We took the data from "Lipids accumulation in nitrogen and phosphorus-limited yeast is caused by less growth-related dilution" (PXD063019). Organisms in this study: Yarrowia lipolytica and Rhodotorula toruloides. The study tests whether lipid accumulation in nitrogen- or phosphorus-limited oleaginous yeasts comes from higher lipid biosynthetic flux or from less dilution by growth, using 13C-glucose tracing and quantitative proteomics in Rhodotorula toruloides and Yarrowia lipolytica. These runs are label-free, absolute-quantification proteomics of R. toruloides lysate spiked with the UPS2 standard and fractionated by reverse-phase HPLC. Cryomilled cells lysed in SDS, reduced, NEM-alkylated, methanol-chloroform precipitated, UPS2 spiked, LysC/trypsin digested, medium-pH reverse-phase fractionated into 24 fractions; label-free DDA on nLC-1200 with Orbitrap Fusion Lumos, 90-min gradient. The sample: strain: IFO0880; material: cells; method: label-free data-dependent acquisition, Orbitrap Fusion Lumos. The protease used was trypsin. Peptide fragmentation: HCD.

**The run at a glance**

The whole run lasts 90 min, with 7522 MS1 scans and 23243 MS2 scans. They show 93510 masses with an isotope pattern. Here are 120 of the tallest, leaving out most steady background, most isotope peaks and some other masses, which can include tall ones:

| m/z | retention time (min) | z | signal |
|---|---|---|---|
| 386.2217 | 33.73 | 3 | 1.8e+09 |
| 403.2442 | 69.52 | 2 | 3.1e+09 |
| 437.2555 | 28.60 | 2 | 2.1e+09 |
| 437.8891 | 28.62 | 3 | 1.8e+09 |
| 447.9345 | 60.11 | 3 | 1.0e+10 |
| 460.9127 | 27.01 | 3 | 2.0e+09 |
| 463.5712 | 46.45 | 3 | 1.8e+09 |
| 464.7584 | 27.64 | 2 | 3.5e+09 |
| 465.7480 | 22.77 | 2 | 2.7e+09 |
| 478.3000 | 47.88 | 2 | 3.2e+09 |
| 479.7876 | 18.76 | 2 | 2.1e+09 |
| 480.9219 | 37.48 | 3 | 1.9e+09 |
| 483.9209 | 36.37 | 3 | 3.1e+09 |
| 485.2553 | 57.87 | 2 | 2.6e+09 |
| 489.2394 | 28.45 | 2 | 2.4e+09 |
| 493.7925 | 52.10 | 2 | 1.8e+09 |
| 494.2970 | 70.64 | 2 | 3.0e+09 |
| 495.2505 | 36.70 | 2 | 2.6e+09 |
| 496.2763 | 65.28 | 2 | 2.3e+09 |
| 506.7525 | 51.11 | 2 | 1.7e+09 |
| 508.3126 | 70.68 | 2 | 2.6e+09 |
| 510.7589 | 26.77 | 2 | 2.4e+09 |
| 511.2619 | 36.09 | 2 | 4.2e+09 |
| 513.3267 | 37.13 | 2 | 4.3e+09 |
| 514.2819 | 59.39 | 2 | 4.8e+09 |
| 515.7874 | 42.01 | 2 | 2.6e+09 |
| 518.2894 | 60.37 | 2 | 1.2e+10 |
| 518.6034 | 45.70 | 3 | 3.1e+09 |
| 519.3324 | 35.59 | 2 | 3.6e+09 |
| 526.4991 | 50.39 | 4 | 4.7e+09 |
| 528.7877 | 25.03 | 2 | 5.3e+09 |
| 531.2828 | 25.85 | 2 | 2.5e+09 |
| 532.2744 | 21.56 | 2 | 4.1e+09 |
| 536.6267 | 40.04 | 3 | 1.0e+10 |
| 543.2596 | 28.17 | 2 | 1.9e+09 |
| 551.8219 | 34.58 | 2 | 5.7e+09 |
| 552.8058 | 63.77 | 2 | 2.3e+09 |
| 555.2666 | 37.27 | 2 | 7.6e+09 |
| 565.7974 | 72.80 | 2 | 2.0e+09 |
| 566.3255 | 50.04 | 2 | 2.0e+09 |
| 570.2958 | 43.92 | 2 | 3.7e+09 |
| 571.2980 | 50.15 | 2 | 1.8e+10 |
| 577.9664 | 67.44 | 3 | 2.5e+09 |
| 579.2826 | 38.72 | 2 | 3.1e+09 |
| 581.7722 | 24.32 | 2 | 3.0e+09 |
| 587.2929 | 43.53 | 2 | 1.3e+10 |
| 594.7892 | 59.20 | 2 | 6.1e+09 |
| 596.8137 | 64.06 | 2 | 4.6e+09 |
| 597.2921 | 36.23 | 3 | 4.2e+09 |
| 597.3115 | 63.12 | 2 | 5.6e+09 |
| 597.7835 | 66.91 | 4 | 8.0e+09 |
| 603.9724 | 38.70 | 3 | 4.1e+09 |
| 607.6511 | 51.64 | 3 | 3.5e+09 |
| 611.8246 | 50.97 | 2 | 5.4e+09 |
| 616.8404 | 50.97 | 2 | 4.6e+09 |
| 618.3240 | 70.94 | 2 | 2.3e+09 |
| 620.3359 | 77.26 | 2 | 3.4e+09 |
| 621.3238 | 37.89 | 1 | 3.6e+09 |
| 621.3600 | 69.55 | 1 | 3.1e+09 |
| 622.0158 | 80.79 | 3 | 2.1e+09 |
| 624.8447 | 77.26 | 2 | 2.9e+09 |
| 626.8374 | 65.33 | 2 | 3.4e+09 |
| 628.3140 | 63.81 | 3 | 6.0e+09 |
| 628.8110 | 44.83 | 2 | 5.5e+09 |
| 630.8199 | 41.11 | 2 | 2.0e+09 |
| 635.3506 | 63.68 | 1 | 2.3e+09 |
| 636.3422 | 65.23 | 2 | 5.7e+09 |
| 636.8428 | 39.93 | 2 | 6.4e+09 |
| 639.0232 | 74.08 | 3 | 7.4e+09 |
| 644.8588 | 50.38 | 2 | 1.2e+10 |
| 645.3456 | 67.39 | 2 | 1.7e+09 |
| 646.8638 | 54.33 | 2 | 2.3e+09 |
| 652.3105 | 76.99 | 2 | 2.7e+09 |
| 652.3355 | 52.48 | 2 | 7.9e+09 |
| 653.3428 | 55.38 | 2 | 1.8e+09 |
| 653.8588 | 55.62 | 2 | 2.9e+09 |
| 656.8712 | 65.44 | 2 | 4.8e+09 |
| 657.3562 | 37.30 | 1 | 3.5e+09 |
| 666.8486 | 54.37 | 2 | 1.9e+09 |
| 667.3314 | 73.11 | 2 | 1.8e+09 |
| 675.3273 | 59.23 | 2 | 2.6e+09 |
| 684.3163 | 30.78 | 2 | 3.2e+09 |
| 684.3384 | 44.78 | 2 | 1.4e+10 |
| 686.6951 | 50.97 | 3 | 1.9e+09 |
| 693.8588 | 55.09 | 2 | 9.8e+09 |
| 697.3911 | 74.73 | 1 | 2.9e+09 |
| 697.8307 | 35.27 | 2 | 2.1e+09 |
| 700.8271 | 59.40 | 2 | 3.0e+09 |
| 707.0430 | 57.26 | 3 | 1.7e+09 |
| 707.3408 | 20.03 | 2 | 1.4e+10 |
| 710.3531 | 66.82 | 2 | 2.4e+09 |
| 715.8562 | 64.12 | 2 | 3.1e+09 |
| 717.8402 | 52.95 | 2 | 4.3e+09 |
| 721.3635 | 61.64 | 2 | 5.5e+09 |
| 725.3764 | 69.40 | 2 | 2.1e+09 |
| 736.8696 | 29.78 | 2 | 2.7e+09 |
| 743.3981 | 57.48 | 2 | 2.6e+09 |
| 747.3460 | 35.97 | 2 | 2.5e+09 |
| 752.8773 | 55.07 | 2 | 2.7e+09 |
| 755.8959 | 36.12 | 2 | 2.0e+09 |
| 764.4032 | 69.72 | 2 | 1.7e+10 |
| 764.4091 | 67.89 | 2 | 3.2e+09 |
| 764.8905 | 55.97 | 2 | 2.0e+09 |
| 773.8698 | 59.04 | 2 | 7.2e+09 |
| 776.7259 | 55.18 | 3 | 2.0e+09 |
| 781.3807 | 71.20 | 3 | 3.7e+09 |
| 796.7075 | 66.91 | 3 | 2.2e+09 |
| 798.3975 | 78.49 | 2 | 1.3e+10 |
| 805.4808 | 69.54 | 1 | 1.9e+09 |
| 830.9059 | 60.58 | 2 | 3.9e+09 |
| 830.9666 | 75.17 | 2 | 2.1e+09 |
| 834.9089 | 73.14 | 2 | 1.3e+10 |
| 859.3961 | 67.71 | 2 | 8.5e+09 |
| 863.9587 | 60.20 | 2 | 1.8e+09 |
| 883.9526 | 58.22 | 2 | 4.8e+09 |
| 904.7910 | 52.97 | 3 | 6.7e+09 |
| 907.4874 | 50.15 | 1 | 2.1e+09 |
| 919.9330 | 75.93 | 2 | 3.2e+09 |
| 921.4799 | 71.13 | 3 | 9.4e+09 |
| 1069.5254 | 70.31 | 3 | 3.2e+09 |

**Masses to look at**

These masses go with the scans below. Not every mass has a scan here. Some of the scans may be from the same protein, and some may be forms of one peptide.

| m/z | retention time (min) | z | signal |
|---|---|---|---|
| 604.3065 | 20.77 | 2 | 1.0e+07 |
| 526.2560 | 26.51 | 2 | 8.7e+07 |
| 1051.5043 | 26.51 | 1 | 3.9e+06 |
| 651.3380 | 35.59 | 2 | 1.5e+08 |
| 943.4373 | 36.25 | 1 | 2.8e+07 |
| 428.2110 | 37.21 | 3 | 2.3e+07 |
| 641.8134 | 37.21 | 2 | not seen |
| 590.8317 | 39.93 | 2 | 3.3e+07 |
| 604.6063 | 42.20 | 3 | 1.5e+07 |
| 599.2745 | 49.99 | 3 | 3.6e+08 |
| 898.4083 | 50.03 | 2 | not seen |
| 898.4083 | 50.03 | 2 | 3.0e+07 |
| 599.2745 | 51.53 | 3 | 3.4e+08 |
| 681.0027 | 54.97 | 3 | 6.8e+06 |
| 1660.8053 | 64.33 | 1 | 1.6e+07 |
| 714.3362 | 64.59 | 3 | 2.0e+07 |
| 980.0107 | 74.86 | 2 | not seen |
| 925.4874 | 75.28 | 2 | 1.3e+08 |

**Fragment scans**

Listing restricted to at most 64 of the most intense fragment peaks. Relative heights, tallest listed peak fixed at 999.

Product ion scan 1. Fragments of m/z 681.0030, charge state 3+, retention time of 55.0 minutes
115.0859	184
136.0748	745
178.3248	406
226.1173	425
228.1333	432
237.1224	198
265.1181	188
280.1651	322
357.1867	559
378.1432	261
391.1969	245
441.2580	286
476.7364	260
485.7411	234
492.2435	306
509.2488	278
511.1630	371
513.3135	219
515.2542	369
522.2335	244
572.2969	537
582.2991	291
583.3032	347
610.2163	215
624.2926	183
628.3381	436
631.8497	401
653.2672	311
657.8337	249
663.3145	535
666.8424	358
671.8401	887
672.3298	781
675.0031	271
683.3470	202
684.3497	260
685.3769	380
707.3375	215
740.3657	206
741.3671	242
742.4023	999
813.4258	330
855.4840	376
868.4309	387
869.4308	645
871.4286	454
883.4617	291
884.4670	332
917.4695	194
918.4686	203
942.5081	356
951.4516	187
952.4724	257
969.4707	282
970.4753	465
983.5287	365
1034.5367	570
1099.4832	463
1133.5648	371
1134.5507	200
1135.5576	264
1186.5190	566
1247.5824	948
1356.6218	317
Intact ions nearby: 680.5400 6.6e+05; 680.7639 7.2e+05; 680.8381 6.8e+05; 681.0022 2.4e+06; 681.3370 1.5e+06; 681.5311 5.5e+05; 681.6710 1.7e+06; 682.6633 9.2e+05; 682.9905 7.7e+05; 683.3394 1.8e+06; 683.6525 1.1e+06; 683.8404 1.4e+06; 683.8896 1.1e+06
Possible peptides:
  RGVQMIGLSC(nem)NELGSHSK [confident, 99%]
Assignments:
441.2580  b4
515.2542  y5
572.2969  b5
628.3381  y6
675.0031  precursor-H2O 3+
685.3769  b6
707.3375  b12 2+
740.3657  y7-NH3
742.4023  b7
855.4840  b8
871.4286  y8
942.5081  b9
1099.4832  y9
1186.5190  y10
1356.6218  y12

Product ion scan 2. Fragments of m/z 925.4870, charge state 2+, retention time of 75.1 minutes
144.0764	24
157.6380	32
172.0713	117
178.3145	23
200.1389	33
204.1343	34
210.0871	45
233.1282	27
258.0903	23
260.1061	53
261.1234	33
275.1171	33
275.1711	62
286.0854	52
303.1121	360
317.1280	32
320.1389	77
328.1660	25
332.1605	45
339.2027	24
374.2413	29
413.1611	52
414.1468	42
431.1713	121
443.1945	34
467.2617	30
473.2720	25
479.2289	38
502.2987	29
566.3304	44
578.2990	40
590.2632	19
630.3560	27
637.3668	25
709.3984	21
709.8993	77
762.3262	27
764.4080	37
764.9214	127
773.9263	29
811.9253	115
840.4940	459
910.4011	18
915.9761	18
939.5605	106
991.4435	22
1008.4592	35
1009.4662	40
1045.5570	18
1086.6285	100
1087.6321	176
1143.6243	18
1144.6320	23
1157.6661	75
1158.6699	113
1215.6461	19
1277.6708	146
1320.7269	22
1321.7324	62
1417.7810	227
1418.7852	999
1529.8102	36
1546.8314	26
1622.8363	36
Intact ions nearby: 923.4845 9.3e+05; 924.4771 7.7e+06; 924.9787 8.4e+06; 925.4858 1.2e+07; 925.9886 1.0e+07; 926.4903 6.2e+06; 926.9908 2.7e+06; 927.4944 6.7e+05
Possible peptides:
  NGMQPYAFVPLQQVAGK via the M+2 peak [fairly confident, 90%]
Assignments:
144.0764  a2
172.0713  b2
204.1343  y2
233.1282  int. PY-CO
260.1061  int. MQ
261.1234  int. PY
275.1171  a3
275.1711  y3
286.0854  b3-NH3
303.1121  b3
317.1280  int. GMQ
332.1605  int. PYA
339.2027  int. PLQ
374.2413  y4
413.1611  b4-H2O
414.1468  b4-NH3
431.1713  b4
467.2617  int. PLQQ
479.2289  int. PYAF
502.2987  y5
566.3304  int. PLQQV
578.2990  int. PYAFV
630.3560  y6
637.3668  int. PLQQVA
709.3984  y13 2+
709.8993  y13 2+ isotope
762.3262  b7
840.4940  y8
939.5605  y9
1008.4592  b9
1009.4662  b9 isotope
1086.6285  y10
1087.6321  y10 isotope
1157.6661  y11
1158.6699  y11 isotope
1320.7269  y12
1321.7324  y12 isotope
1417.7810  y13
1418.7852  y13 isotope

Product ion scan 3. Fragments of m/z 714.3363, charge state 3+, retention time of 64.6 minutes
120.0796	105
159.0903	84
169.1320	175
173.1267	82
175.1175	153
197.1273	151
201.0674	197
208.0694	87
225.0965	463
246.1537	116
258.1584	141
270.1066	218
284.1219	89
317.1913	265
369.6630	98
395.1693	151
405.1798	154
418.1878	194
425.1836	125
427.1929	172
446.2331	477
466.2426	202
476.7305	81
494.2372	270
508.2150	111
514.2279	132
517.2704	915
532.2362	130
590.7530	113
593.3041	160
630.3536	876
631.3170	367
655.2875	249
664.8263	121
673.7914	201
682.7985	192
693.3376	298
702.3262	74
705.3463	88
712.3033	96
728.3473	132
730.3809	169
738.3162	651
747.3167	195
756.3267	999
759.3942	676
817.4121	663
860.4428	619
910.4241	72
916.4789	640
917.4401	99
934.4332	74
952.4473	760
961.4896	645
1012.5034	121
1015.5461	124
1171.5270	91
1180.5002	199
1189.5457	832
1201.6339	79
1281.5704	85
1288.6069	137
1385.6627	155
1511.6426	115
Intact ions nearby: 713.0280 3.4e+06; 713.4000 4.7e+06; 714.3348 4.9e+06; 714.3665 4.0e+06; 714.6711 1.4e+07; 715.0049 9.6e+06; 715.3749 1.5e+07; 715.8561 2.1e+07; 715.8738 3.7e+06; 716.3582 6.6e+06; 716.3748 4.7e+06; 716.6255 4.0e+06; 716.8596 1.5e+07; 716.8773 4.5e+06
Possible peptides:
  SHPADFTPVC(nem)TTELAEAAR [confident, 99%]
Assignments:
120.0796  imm. F
169.1320  int. PV-CO
175.1175  y1
197.1273  int. PV
225.0965  b2
246.1537  y2
284.1219  int. PAD
317.1913  y3
369.6630  b7-H2O 2+
418.1878  b8-H2O 2+
425.1836  int. PVC(nem)
427.1929  b8 2+
446.2331  y4
476.7305  b9 2+
508.2150  b5
517.2704  y5
532.2362  int. PADFT
590.7530  b10 2+
630.3536  y6
655.2875  b6
682.7985  b12-H2O 2+
693.3376  y12 2+
738.3162  b7-H2O
747.3167  b13-H2O 2+
756.3267  b7
759.3942  y7
860.4428  y8
910.4241  y16 2+
934.4332  b9-H2O
952.4473  b9
961.4896  y9
1171.5270  y10-H2O
1180.5002  b10
1189.5457  y10
1288.6069  y11
1385.6627  y12
1511.6426  b13

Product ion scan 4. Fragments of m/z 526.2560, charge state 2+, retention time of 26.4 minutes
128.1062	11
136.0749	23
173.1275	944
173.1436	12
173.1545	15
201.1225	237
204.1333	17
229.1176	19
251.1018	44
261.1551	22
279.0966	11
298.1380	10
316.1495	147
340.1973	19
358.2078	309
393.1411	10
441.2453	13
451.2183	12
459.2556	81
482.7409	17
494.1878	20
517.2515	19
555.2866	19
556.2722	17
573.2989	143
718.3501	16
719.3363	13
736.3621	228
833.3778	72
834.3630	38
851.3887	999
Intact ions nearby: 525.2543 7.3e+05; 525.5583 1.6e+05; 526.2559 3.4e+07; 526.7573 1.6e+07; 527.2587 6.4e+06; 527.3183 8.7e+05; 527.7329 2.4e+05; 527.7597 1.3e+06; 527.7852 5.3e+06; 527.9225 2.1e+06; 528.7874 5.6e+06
Possible peptides:
  SLDYNTPGGK [confident, 99%]
Assignments:
136.0749  imm. Y
173.1275  a2
201.1225  b2
204.1333  y2
229.1176  int. LD
251.1018  int. DY-CO
261.1551  y3
279.0966  int. DY
298.1380  b3-H2O
316.1495  b3
340.1973  y4-H2O
358.2078  y4
393.1411  int. DYN
441.2453  y5-H2O
459.2556  y5
482.7409  y9 2+
494.1878  int. DYNT
517.2515  precursor-H2O 2+
555.2866  y6-H2O
556.2722  y6-NH3
573.2989  y6
718.3501  y7-H2O
719.3363  y7-NH3
736.3621  y7
833.3778  y8-H2O
834.3630  y8-NH3
851.3887  y8

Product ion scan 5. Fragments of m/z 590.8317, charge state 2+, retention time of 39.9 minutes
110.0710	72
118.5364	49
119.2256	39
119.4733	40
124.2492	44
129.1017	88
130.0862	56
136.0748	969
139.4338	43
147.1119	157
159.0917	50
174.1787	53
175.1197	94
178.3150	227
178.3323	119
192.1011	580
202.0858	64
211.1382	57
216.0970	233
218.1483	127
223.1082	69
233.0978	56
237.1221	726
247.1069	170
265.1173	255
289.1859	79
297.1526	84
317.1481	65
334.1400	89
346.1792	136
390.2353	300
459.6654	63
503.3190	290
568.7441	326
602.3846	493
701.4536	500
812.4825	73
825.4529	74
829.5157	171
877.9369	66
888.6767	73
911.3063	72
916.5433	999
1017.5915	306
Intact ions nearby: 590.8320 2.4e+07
Possible peptides:
  YTSQVVLTAAK [confident, 99%]
Assignments:
129.1017  y1-H2O
130.0862  y1-NH3
136.0748  imm. Y
147.1119  y1
216.0970  int. SQ
218.1483  y2
237.1221  a2
247.1069  b2-H2O
265.1173  b2
289.1859  y3
334.1400  b3-H2O
390.2353  y4
503.3190  y5
602.3846  y6
701.4536  y7
812.4825  y8-NH3
829.5157  y8
916.5433  y9
1017.5915  y10

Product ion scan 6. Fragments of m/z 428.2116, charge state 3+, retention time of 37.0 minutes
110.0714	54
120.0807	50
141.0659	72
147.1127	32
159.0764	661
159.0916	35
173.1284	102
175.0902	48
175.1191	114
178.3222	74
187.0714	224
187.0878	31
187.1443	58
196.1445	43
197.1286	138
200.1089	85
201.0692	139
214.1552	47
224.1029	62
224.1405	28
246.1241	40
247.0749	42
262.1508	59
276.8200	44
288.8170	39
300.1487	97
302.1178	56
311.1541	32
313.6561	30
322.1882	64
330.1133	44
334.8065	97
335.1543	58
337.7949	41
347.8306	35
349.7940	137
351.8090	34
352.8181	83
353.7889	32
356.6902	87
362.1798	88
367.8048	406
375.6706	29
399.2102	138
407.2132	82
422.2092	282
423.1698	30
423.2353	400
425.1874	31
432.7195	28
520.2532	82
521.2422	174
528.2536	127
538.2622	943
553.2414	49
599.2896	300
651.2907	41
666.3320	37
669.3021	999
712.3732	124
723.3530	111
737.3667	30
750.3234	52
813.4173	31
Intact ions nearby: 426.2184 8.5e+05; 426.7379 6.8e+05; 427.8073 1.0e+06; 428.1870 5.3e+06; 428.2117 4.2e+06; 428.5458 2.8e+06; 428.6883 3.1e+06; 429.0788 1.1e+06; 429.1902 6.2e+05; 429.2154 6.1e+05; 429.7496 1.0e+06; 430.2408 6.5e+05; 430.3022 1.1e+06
Possible peptides:
  QLC(nem)TLAEHSR [confident, 99%]
Assignments:
110.0714  imm. H
175.1191  y1
200.1089  y3 2+
214.1552  a2
224.1405  b2-H2O
262.1508  y2
300.1487  y5 2+
347.8306  y8 3+
356.6902  y6 2+
399.2102  y3
407.2132  y7 2+
422.2092  precursor-H2O 3+
521.2422  y8 2+
528.2536  y4
553.2414  b4-H2O
599.2896  y5
666.3320  b5-H2O
712.3732  y6
737.3667  b6-H2O
813.4173  y7

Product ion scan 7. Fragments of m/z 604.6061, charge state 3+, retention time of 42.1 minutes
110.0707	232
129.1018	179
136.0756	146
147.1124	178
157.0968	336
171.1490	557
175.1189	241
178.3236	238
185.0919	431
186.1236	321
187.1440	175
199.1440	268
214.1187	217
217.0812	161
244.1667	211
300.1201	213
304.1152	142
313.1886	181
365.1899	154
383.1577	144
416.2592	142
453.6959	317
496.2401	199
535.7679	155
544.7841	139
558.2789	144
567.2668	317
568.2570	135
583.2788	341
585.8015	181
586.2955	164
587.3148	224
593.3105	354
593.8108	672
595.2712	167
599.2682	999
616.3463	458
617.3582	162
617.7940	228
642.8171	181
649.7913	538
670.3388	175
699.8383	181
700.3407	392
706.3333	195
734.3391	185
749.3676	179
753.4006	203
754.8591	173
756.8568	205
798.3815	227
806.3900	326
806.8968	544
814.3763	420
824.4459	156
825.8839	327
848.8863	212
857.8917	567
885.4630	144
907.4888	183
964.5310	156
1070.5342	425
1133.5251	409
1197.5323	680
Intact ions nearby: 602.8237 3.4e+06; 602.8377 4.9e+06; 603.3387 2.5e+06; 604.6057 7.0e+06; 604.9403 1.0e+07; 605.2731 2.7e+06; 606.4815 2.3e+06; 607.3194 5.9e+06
Possible peptides:
  PSDTLTPNDHAC(nem)LM(ox)R [confident, 98%]
Assignments:
110.0707  imm. H
157.0968  a2
175.1189  y1
185.0919  b2
300.1201  b3
304.1152  int. SDT
383.1577  b4-H2O
496.2401  b5-H2O
567.2668  y9-CH4SO 2+
583.2788  precursor-CH4SO 3+
599.2682  y9 2+
617.7940  y10-CH4SO 2+
649.7913  y10 2+
670.3388  y5-CH4SO
706.3333  y11 2+
734.3391  y5
756.8568  y12 2+
814.3763  y13 2+
825.8839  y14-CH4SO 2+
848.8863  y14-H2O 2+
857.8917  y14 2+
1133.5251  y9-CH4SO
1197.5323  y9

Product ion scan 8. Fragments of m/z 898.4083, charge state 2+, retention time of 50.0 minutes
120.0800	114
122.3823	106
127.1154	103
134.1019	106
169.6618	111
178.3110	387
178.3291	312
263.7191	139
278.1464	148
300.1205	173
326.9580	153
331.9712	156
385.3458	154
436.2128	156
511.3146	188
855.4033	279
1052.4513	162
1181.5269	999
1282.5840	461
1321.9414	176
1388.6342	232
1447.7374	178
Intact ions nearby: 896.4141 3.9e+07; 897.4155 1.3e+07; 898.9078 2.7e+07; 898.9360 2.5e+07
Possible peptides:
  PSDTLTPNDHAC(nem)LMR [fairly confident, 90%]
Assignments:
300.1205  b3
855.4033  y6
1181.5269  y9
1282.5840  y10

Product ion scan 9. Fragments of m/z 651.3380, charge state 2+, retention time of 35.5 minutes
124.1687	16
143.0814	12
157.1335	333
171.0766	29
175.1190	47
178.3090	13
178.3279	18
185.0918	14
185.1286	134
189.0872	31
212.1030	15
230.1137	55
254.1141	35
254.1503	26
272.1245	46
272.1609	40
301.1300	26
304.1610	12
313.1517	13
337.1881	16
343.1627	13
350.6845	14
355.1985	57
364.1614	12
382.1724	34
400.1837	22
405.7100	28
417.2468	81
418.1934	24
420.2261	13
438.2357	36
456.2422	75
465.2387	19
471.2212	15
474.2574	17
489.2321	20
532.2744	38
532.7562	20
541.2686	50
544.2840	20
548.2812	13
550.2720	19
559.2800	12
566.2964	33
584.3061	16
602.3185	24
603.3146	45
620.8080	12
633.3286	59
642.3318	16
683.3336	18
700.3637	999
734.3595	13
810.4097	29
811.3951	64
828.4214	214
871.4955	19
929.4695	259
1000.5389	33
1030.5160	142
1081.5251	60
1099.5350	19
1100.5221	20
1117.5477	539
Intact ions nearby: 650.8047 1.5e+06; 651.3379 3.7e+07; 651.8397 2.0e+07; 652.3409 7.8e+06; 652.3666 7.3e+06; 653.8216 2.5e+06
Possible peptides:
  AISTTQPADLER [confident, 99%]
Assignments:
157.1335  a2
171.0766  int. ST-H2O
175.1190  y1
185.1286  b2
189.0872  int. ST
212.1030  int. TQ-H2O
230.1137  int. TQ
254.1503  b3-H2O
272.1609  b3
304.1610  y2
350.6845  y6 2+
355.1985  b4-H2O
405.7100  y7-H2O 2+
417.2468  y3
418.1934  int. STTQ
456.2422  b5-H2O
465.2387  y8 2+
474.2574  b5
532.2744  y4
550.2720  y10-H2O 2+
559.2800  y10 2+
584.3061  b6-H2O
602.3185  b6
603.3146  y5
642.3318  precursor-H2O 2+
683.3336  y6-NH3
700.3637  y6
810.4097  y7-H2O
811.3951  y7-NH3
828.4214  y7
929.4695  y8
1030.5160  y9
1099.5350  y10-H2O
1100.5221  y10-NH3
1117.5477  y10

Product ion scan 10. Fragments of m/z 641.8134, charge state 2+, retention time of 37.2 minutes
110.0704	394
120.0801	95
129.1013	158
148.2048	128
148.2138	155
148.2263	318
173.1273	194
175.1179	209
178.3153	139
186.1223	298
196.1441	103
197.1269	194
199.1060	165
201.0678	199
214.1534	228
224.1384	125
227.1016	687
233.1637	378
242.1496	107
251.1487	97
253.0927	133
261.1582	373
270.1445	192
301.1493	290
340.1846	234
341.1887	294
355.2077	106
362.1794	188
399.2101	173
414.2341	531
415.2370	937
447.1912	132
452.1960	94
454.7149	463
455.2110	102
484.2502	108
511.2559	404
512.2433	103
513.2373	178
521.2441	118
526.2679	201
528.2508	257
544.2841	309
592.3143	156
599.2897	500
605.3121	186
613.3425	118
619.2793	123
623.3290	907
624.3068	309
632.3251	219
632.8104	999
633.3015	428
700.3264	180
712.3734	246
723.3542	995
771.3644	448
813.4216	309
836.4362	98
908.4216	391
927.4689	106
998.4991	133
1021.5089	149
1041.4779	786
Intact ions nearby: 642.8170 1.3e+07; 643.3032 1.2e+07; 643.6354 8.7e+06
Same neutral mass as scan 6, in a different charge state and at about the same time. Shared peaks include that scan's y1, y3, y4, y5, y6, y7 and y8 2+.
Possible peptides:
  QLC(nem)TLAEHSR [confident, 99%]
Assignments:
110.0704  imm. H
175.1179  y1
214.1534  a2
224.1384  b2-H2O
242.1496  b2
399.2101  y3
452.1960  b3-H2O
521.2441  y8 2+
528.2508  y4
599.2897  y5
632.8104  precursor-H2O 2+
633.3015  precursor-NH3 2+
712.3734  y6
813.4216  y7
1041.4779  y8

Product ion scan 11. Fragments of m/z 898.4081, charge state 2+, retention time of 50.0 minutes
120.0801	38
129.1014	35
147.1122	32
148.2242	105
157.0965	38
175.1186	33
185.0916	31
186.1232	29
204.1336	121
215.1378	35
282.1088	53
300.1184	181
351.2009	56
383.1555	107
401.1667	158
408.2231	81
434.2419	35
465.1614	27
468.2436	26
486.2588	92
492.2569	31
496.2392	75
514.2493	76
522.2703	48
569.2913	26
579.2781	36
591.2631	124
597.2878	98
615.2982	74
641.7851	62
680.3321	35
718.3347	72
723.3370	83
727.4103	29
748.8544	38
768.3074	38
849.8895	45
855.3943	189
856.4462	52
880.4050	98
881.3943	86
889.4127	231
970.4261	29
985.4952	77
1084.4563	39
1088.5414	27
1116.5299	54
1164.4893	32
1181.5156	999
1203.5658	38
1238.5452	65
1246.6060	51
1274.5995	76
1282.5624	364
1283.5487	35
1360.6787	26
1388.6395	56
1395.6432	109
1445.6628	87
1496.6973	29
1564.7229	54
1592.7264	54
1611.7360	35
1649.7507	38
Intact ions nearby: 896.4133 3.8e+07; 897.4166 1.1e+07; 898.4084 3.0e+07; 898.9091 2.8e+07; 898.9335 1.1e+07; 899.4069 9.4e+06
The same precursor as scan 8 and at about the same time. Shared peaks include scan 8's b3, y6, y9 and y10.
Possible peptides:
  PSDTLTPNDHAC(nem)LMR [confident, 99%]
Assignments:
157.0965  a2
175.1186  y1
185.0916  b2
215.1378  int. TL
282.1088  b3-H2O
300.1184  b3
383.1555  b4-H2O
401.1667  b4
496.2392  b5-H2O
514.2493  b5
591.2631  y9 2+
597.2878  b6-H2O
615.2982  b6
641.7851  y10 2+
718.3347  y5
748.8544  y12 2+
849.8895  y14 2+
855.3943  y6
970.4261  y7
1084.4563  y8
1164.4893  y9-NH3
1181.5156  y9
1282.5624  y10
1395.6432  y11
1496.6973  y12
1611.7360  y13

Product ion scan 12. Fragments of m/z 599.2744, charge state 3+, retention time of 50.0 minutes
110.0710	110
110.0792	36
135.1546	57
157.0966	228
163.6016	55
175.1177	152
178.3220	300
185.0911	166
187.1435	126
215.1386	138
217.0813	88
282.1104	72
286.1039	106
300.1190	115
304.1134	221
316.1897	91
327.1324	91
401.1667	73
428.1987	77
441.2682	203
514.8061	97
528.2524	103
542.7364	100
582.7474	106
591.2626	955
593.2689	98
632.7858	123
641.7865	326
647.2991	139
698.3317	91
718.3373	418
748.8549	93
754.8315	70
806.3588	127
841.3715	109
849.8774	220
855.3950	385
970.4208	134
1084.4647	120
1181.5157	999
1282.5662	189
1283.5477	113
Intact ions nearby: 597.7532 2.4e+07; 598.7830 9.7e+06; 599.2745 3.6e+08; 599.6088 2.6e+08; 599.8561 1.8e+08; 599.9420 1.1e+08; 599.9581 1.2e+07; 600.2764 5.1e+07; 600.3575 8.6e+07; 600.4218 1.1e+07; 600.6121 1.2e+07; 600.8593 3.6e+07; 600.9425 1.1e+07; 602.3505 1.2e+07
Same neutral mass as scan 11, at another charge and at about the same time. Recurring here: scan 11's y7, y8, y9, y9 2+, y10, y10 2+, y12 2+ and y14 2+.
Possible peptides:
  PSDTLTPNDHAC(nem)LMR [confident, 99%]
Assignments:
110.0710  imm. H
157.0966  a2
175.1177  y1
185.0911  b2
187.1435  int. TL-CO
215.1386  int. TL
217.0813  int. DT
282.1104  b3-H2O
286.1039  int. SDT-H2O
300.1190  b3
304.1134  int. SDT
327.1324  int. PND
401.1667  b4
428.1987  y6 2+
542.7364  y8 2+
582.7474  y9-NH3 2+
591.2626  y9 2+
593.2689  precursor-H2O 3+
632.7858  y10-H2O 2+
641.7865  y10 2+
647.2991  y4
698.3317  y11 2+
718.3373  y5
748.8549  y12 2+
806.3588  y13 2+
841.3715  y14-NH3 2+
849.8774  y14 2+
855.3950  y6
970.4208  y7
1084.4647  y8
1181.5157  y9
1282.5662  y10

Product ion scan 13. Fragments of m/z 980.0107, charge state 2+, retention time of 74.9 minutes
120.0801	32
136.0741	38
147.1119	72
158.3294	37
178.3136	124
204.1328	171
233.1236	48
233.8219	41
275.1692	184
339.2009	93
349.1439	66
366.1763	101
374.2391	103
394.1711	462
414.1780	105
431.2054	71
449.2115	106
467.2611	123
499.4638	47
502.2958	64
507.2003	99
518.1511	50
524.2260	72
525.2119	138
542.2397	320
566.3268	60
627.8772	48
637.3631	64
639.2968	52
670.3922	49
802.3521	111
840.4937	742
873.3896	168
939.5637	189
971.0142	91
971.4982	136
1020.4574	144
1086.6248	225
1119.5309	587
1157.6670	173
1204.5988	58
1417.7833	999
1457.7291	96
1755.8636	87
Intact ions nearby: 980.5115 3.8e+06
Possible peptides:
  KNGMQ(-nh3)PYAFVPLQQVAGK [tentative, 55%]
  KN(-nh3)GMQPYAFVPLQQVAGK [doubtful, 15%]
Positional isomers that this scan does not fully resolve.
Assignments under the best match:
120.0801  imm. F
136.0741  imm. Y
147.1119  y1
204.1328  y2
275.1692  y3
339.2009  int. PLQ
374.2391  y4
414.1780  b4-NH3
431.2054  b4
467.2611  int. PLQQ
502.2958  y5
524.2260  b5-H2O
525.2119  b5-NH3
542.2397  b5
566.3268  int. PLQQV
637.3631  int. PLQQVA
639.2968  b6
802.3521  b7
840.4937  y8
873.3896  b8
939.5637  y9
971.0142  precursor-H2O 2+
971.4982  precursor-NH3 2+
1020.4574  b9
1086.6248  y10
1119.5309  b10
1157.6670  y11
1417.7833  y13
1457.7291  b13
1755.8636  b16

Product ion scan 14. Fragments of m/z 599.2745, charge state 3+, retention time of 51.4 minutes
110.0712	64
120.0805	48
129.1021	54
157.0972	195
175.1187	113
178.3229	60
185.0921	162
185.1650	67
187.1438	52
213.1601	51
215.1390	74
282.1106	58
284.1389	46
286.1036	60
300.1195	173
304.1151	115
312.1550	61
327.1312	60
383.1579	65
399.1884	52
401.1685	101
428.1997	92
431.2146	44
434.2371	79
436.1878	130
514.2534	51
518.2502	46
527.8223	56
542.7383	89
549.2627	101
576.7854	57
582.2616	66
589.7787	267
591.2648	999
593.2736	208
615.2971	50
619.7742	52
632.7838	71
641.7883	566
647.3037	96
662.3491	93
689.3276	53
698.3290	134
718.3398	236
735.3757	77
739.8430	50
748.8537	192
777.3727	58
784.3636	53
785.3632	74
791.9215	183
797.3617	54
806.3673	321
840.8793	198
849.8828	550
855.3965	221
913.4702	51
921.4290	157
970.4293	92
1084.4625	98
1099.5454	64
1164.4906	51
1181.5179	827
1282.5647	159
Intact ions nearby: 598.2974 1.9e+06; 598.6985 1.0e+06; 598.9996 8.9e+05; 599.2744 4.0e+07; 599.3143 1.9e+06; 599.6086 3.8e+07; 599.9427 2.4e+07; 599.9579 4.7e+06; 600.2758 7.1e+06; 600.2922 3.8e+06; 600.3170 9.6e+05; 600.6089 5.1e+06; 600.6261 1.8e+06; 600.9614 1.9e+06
The same neutral mass as scan 11, in a different charge state. Recurring here: scan 11's y7, y8, y9, y9 2+, y10, y10 2+, y12 2+ and y14 2+.
Possible peptides:
  PSDTLTPNDHAC(nem)LMR [confident, 99%]
Assignments:
110.0712  imm. H
157.0972  a2
175.1187  y1
185.0921  b2
187.1438  int. TL-CO
215.1390  int. TL
282.1106  b3-H2O
286.1036  int. SDT-H2O
300.1195  b3
304.1151  int. SDT
327.1312  int. PND
383.1579  b4-H2O
401.1685  b4
428.1997  y6 2+
431.2146  int. DTLT
514.2534  b5
542.7383  y8 2+
582.2616  y9-H2O 2+
591.2648  y9 2+
593.2736  precursor-H2O 3+
615.2971  b6
632.7838  y10-H2O 2+
641.7883  y10 2+
647.3037  y4
689.3276  y11-H2O 2+
698.3290  y11 2+
718.3398  y5
739.8430  y12-H2O 2+
748.8537  y12 2+
797.3617  y13-H2O 2+
806.3673  y13 2+
840.8793  y14-H2O 2+
849.8828  y14 2+
855.3965  y6
970.4293  y7
1084.4625  y8
1164.4906  y9-NH3
1181.5179  y9
1282.5647  y10

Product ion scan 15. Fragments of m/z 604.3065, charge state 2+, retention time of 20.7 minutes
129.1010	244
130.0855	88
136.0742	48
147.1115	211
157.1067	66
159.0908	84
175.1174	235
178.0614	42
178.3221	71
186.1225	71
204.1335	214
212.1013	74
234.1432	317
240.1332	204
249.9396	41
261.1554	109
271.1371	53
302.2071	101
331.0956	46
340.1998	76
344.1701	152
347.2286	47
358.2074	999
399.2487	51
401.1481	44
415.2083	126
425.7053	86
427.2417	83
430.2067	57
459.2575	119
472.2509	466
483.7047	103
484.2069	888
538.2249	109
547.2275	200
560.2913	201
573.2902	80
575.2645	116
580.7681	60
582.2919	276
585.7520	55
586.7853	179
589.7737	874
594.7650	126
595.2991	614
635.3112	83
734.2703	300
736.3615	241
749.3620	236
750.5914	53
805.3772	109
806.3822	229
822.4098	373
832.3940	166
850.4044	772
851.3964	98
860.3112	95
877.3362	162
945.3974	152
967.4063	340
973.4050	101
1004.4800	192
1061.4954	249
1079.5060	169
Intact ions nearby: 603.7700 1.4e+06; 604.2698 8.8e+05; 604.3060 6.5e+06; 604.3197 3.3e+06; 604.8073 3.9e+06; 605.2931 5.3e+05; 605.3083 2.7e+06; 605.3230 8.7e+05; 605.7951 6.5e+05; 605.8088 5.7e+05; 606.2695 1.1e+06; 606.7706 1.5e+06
Compared with scan 4, this peptide measures about 156.10 Da heavier. Recurring here: scan 4's y2, y3, y4, y5, y6, y7 and y8. Shifted by that mass: that scan's b3 to 472.2509 (b4 here).
Possible peptides:
  RSLDYNTPGGK [confident, 99%]
Assignments:
129.1010  y1-H2O
130.0855  y1-NH3
136.0742  imm. Y
147.1115  y1
186.1225  y2-H2O
204.1335  y2
212.1013  int. PGG
261.1554  y3
340.1998  b3-NH3
358.2074  y4
425.7053  b7 2+
459.2575  y5
472.2509  b4
573.2902  y6
595.2991  precursor-H2O 2+
635.3112  b5
736.3615  y7
749.3620  b6
822.4098  a7
832.3940  b7-H2O
850.4044  b7
851.3964  y8
1004.4800  b9
1061.4954  b10

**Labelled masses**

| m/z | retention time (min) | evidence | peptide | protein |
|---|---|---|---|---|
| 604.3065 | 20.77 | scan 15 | RSLDYNTPGGK | (2E,6E)-farnesyl diphosphate synthase (A0A0K3CBF5) |
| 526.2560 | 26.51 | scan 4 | SLDYNTPGGK | (2E,6E)-farnesyl diphosphate synthase (A0A0K3CBF5) |
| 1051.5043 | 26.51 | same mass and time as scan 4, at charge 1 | SLDYNTPGGK | (2E,6E)-farnesyl diphosphate synthase (A0A0K3CBF5) |
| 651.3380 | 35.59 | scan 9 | AISTTQPADLER | COP9 signalosome complex subunit 3 (A0A0K3CLH6) |
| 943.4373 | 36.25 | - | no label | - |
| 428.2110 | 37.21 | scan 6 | QLC(nem)TLAEHSR | COP9 signalosome complex subunit 3 (A0A0K3CLH6) |
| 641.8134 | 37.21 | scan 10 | QLC(nem)TLAEHSR | COP9 signalosome complex subunit 3 (A0A0K3CLH6) |
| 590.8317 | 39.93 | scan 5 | YTSQVVLTAAK | COP9 signalosome complex subunit 3 (A0A0K3CLH6) |
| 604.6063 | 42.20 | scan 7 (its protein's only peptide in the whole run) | PSDTLTPNDHAC(nem)LM(ox)R | Mitochondrial import inner membrane translocase subunit TIM13 (A0A0K3CTN8) (rests on one peptide) |
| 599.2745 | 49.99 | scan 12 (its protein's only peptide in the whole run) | PSDTLTPNDHAC(nem)LMR | Mitochondrial import inner membrane translocase subunit TIM13 (A0A0K3CTN8) (rests on one peptide) |
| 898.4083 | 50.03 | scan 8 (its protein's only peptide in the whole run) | PSDTLTPNDHAC(nem)LMR | Mitochondrial import inner membrane translocase subunit TIM13 (A0A0K3CTN8) (rests on one peptide) |
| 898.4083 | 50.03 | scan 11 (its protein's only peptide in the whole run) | PSDTLTPNDHAC(nem)LMR | Mitochondrial import inner membrane translocase subunit TIM13 (A0A0K3CTN8) (rests on one peptide) |
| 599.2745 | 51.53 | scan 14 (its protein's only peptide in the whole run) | PSDTLTPNDHAC(nem)LMR | Mitochondrial import inner membrane translocase subunit TIM13 (A0A0K3CTN8) (rests on one peptide) |
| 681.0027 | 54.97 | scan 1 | RGVQMIGLSC(nem)NELGSHSK | AMMECR1 domain containing protein (A0A511KHF8) |
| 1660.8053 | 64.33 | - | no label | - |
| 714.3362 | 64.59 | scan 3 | SHPADFTPVC(nem)TTELAEAAR | AMMECR1 domain containing protein (A0A511KHF8) |
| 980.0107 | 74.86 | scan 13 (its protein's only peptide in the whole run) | KNGMQ(-nh3)PYAFVPLQQVAGK (uncertain) | Putative ribosomal protein (A0A0K3CI39), if the peptide is right (rests on one peptide) |
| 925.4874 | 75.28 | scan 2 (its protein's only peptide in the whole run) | NGMQPYAFVPLQQVAGK via the M+2 peak | Putative ribosomal protein (A0A0K3CI39) (rests on one peptide) |

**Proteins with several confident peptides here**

- Scans 1 and 3: 2 peptides of AMMECR1 domain containing protein (Rt10032_c09g3828, A0A511KHF8). These scans cover residues 291-309 and 317-334 of its 470 residues.
- Scans 4 and 15: 2 peptides of (2E,6E)-farnesyl diphosphate synthase (FGENESH: predicted gene_3.177, A0A0K3CBF5). These scans cover residues 40-50 of its 350 residues.
- Scans 5, 6, 9 and 10: 3 peptides of COP9 signalosome complex subunit 3 (FGENESH: predicted gene_10.260, A0A0K3CLH6). These scans cover residues 19-30, 150-159 and 287-297 of its 516 residues.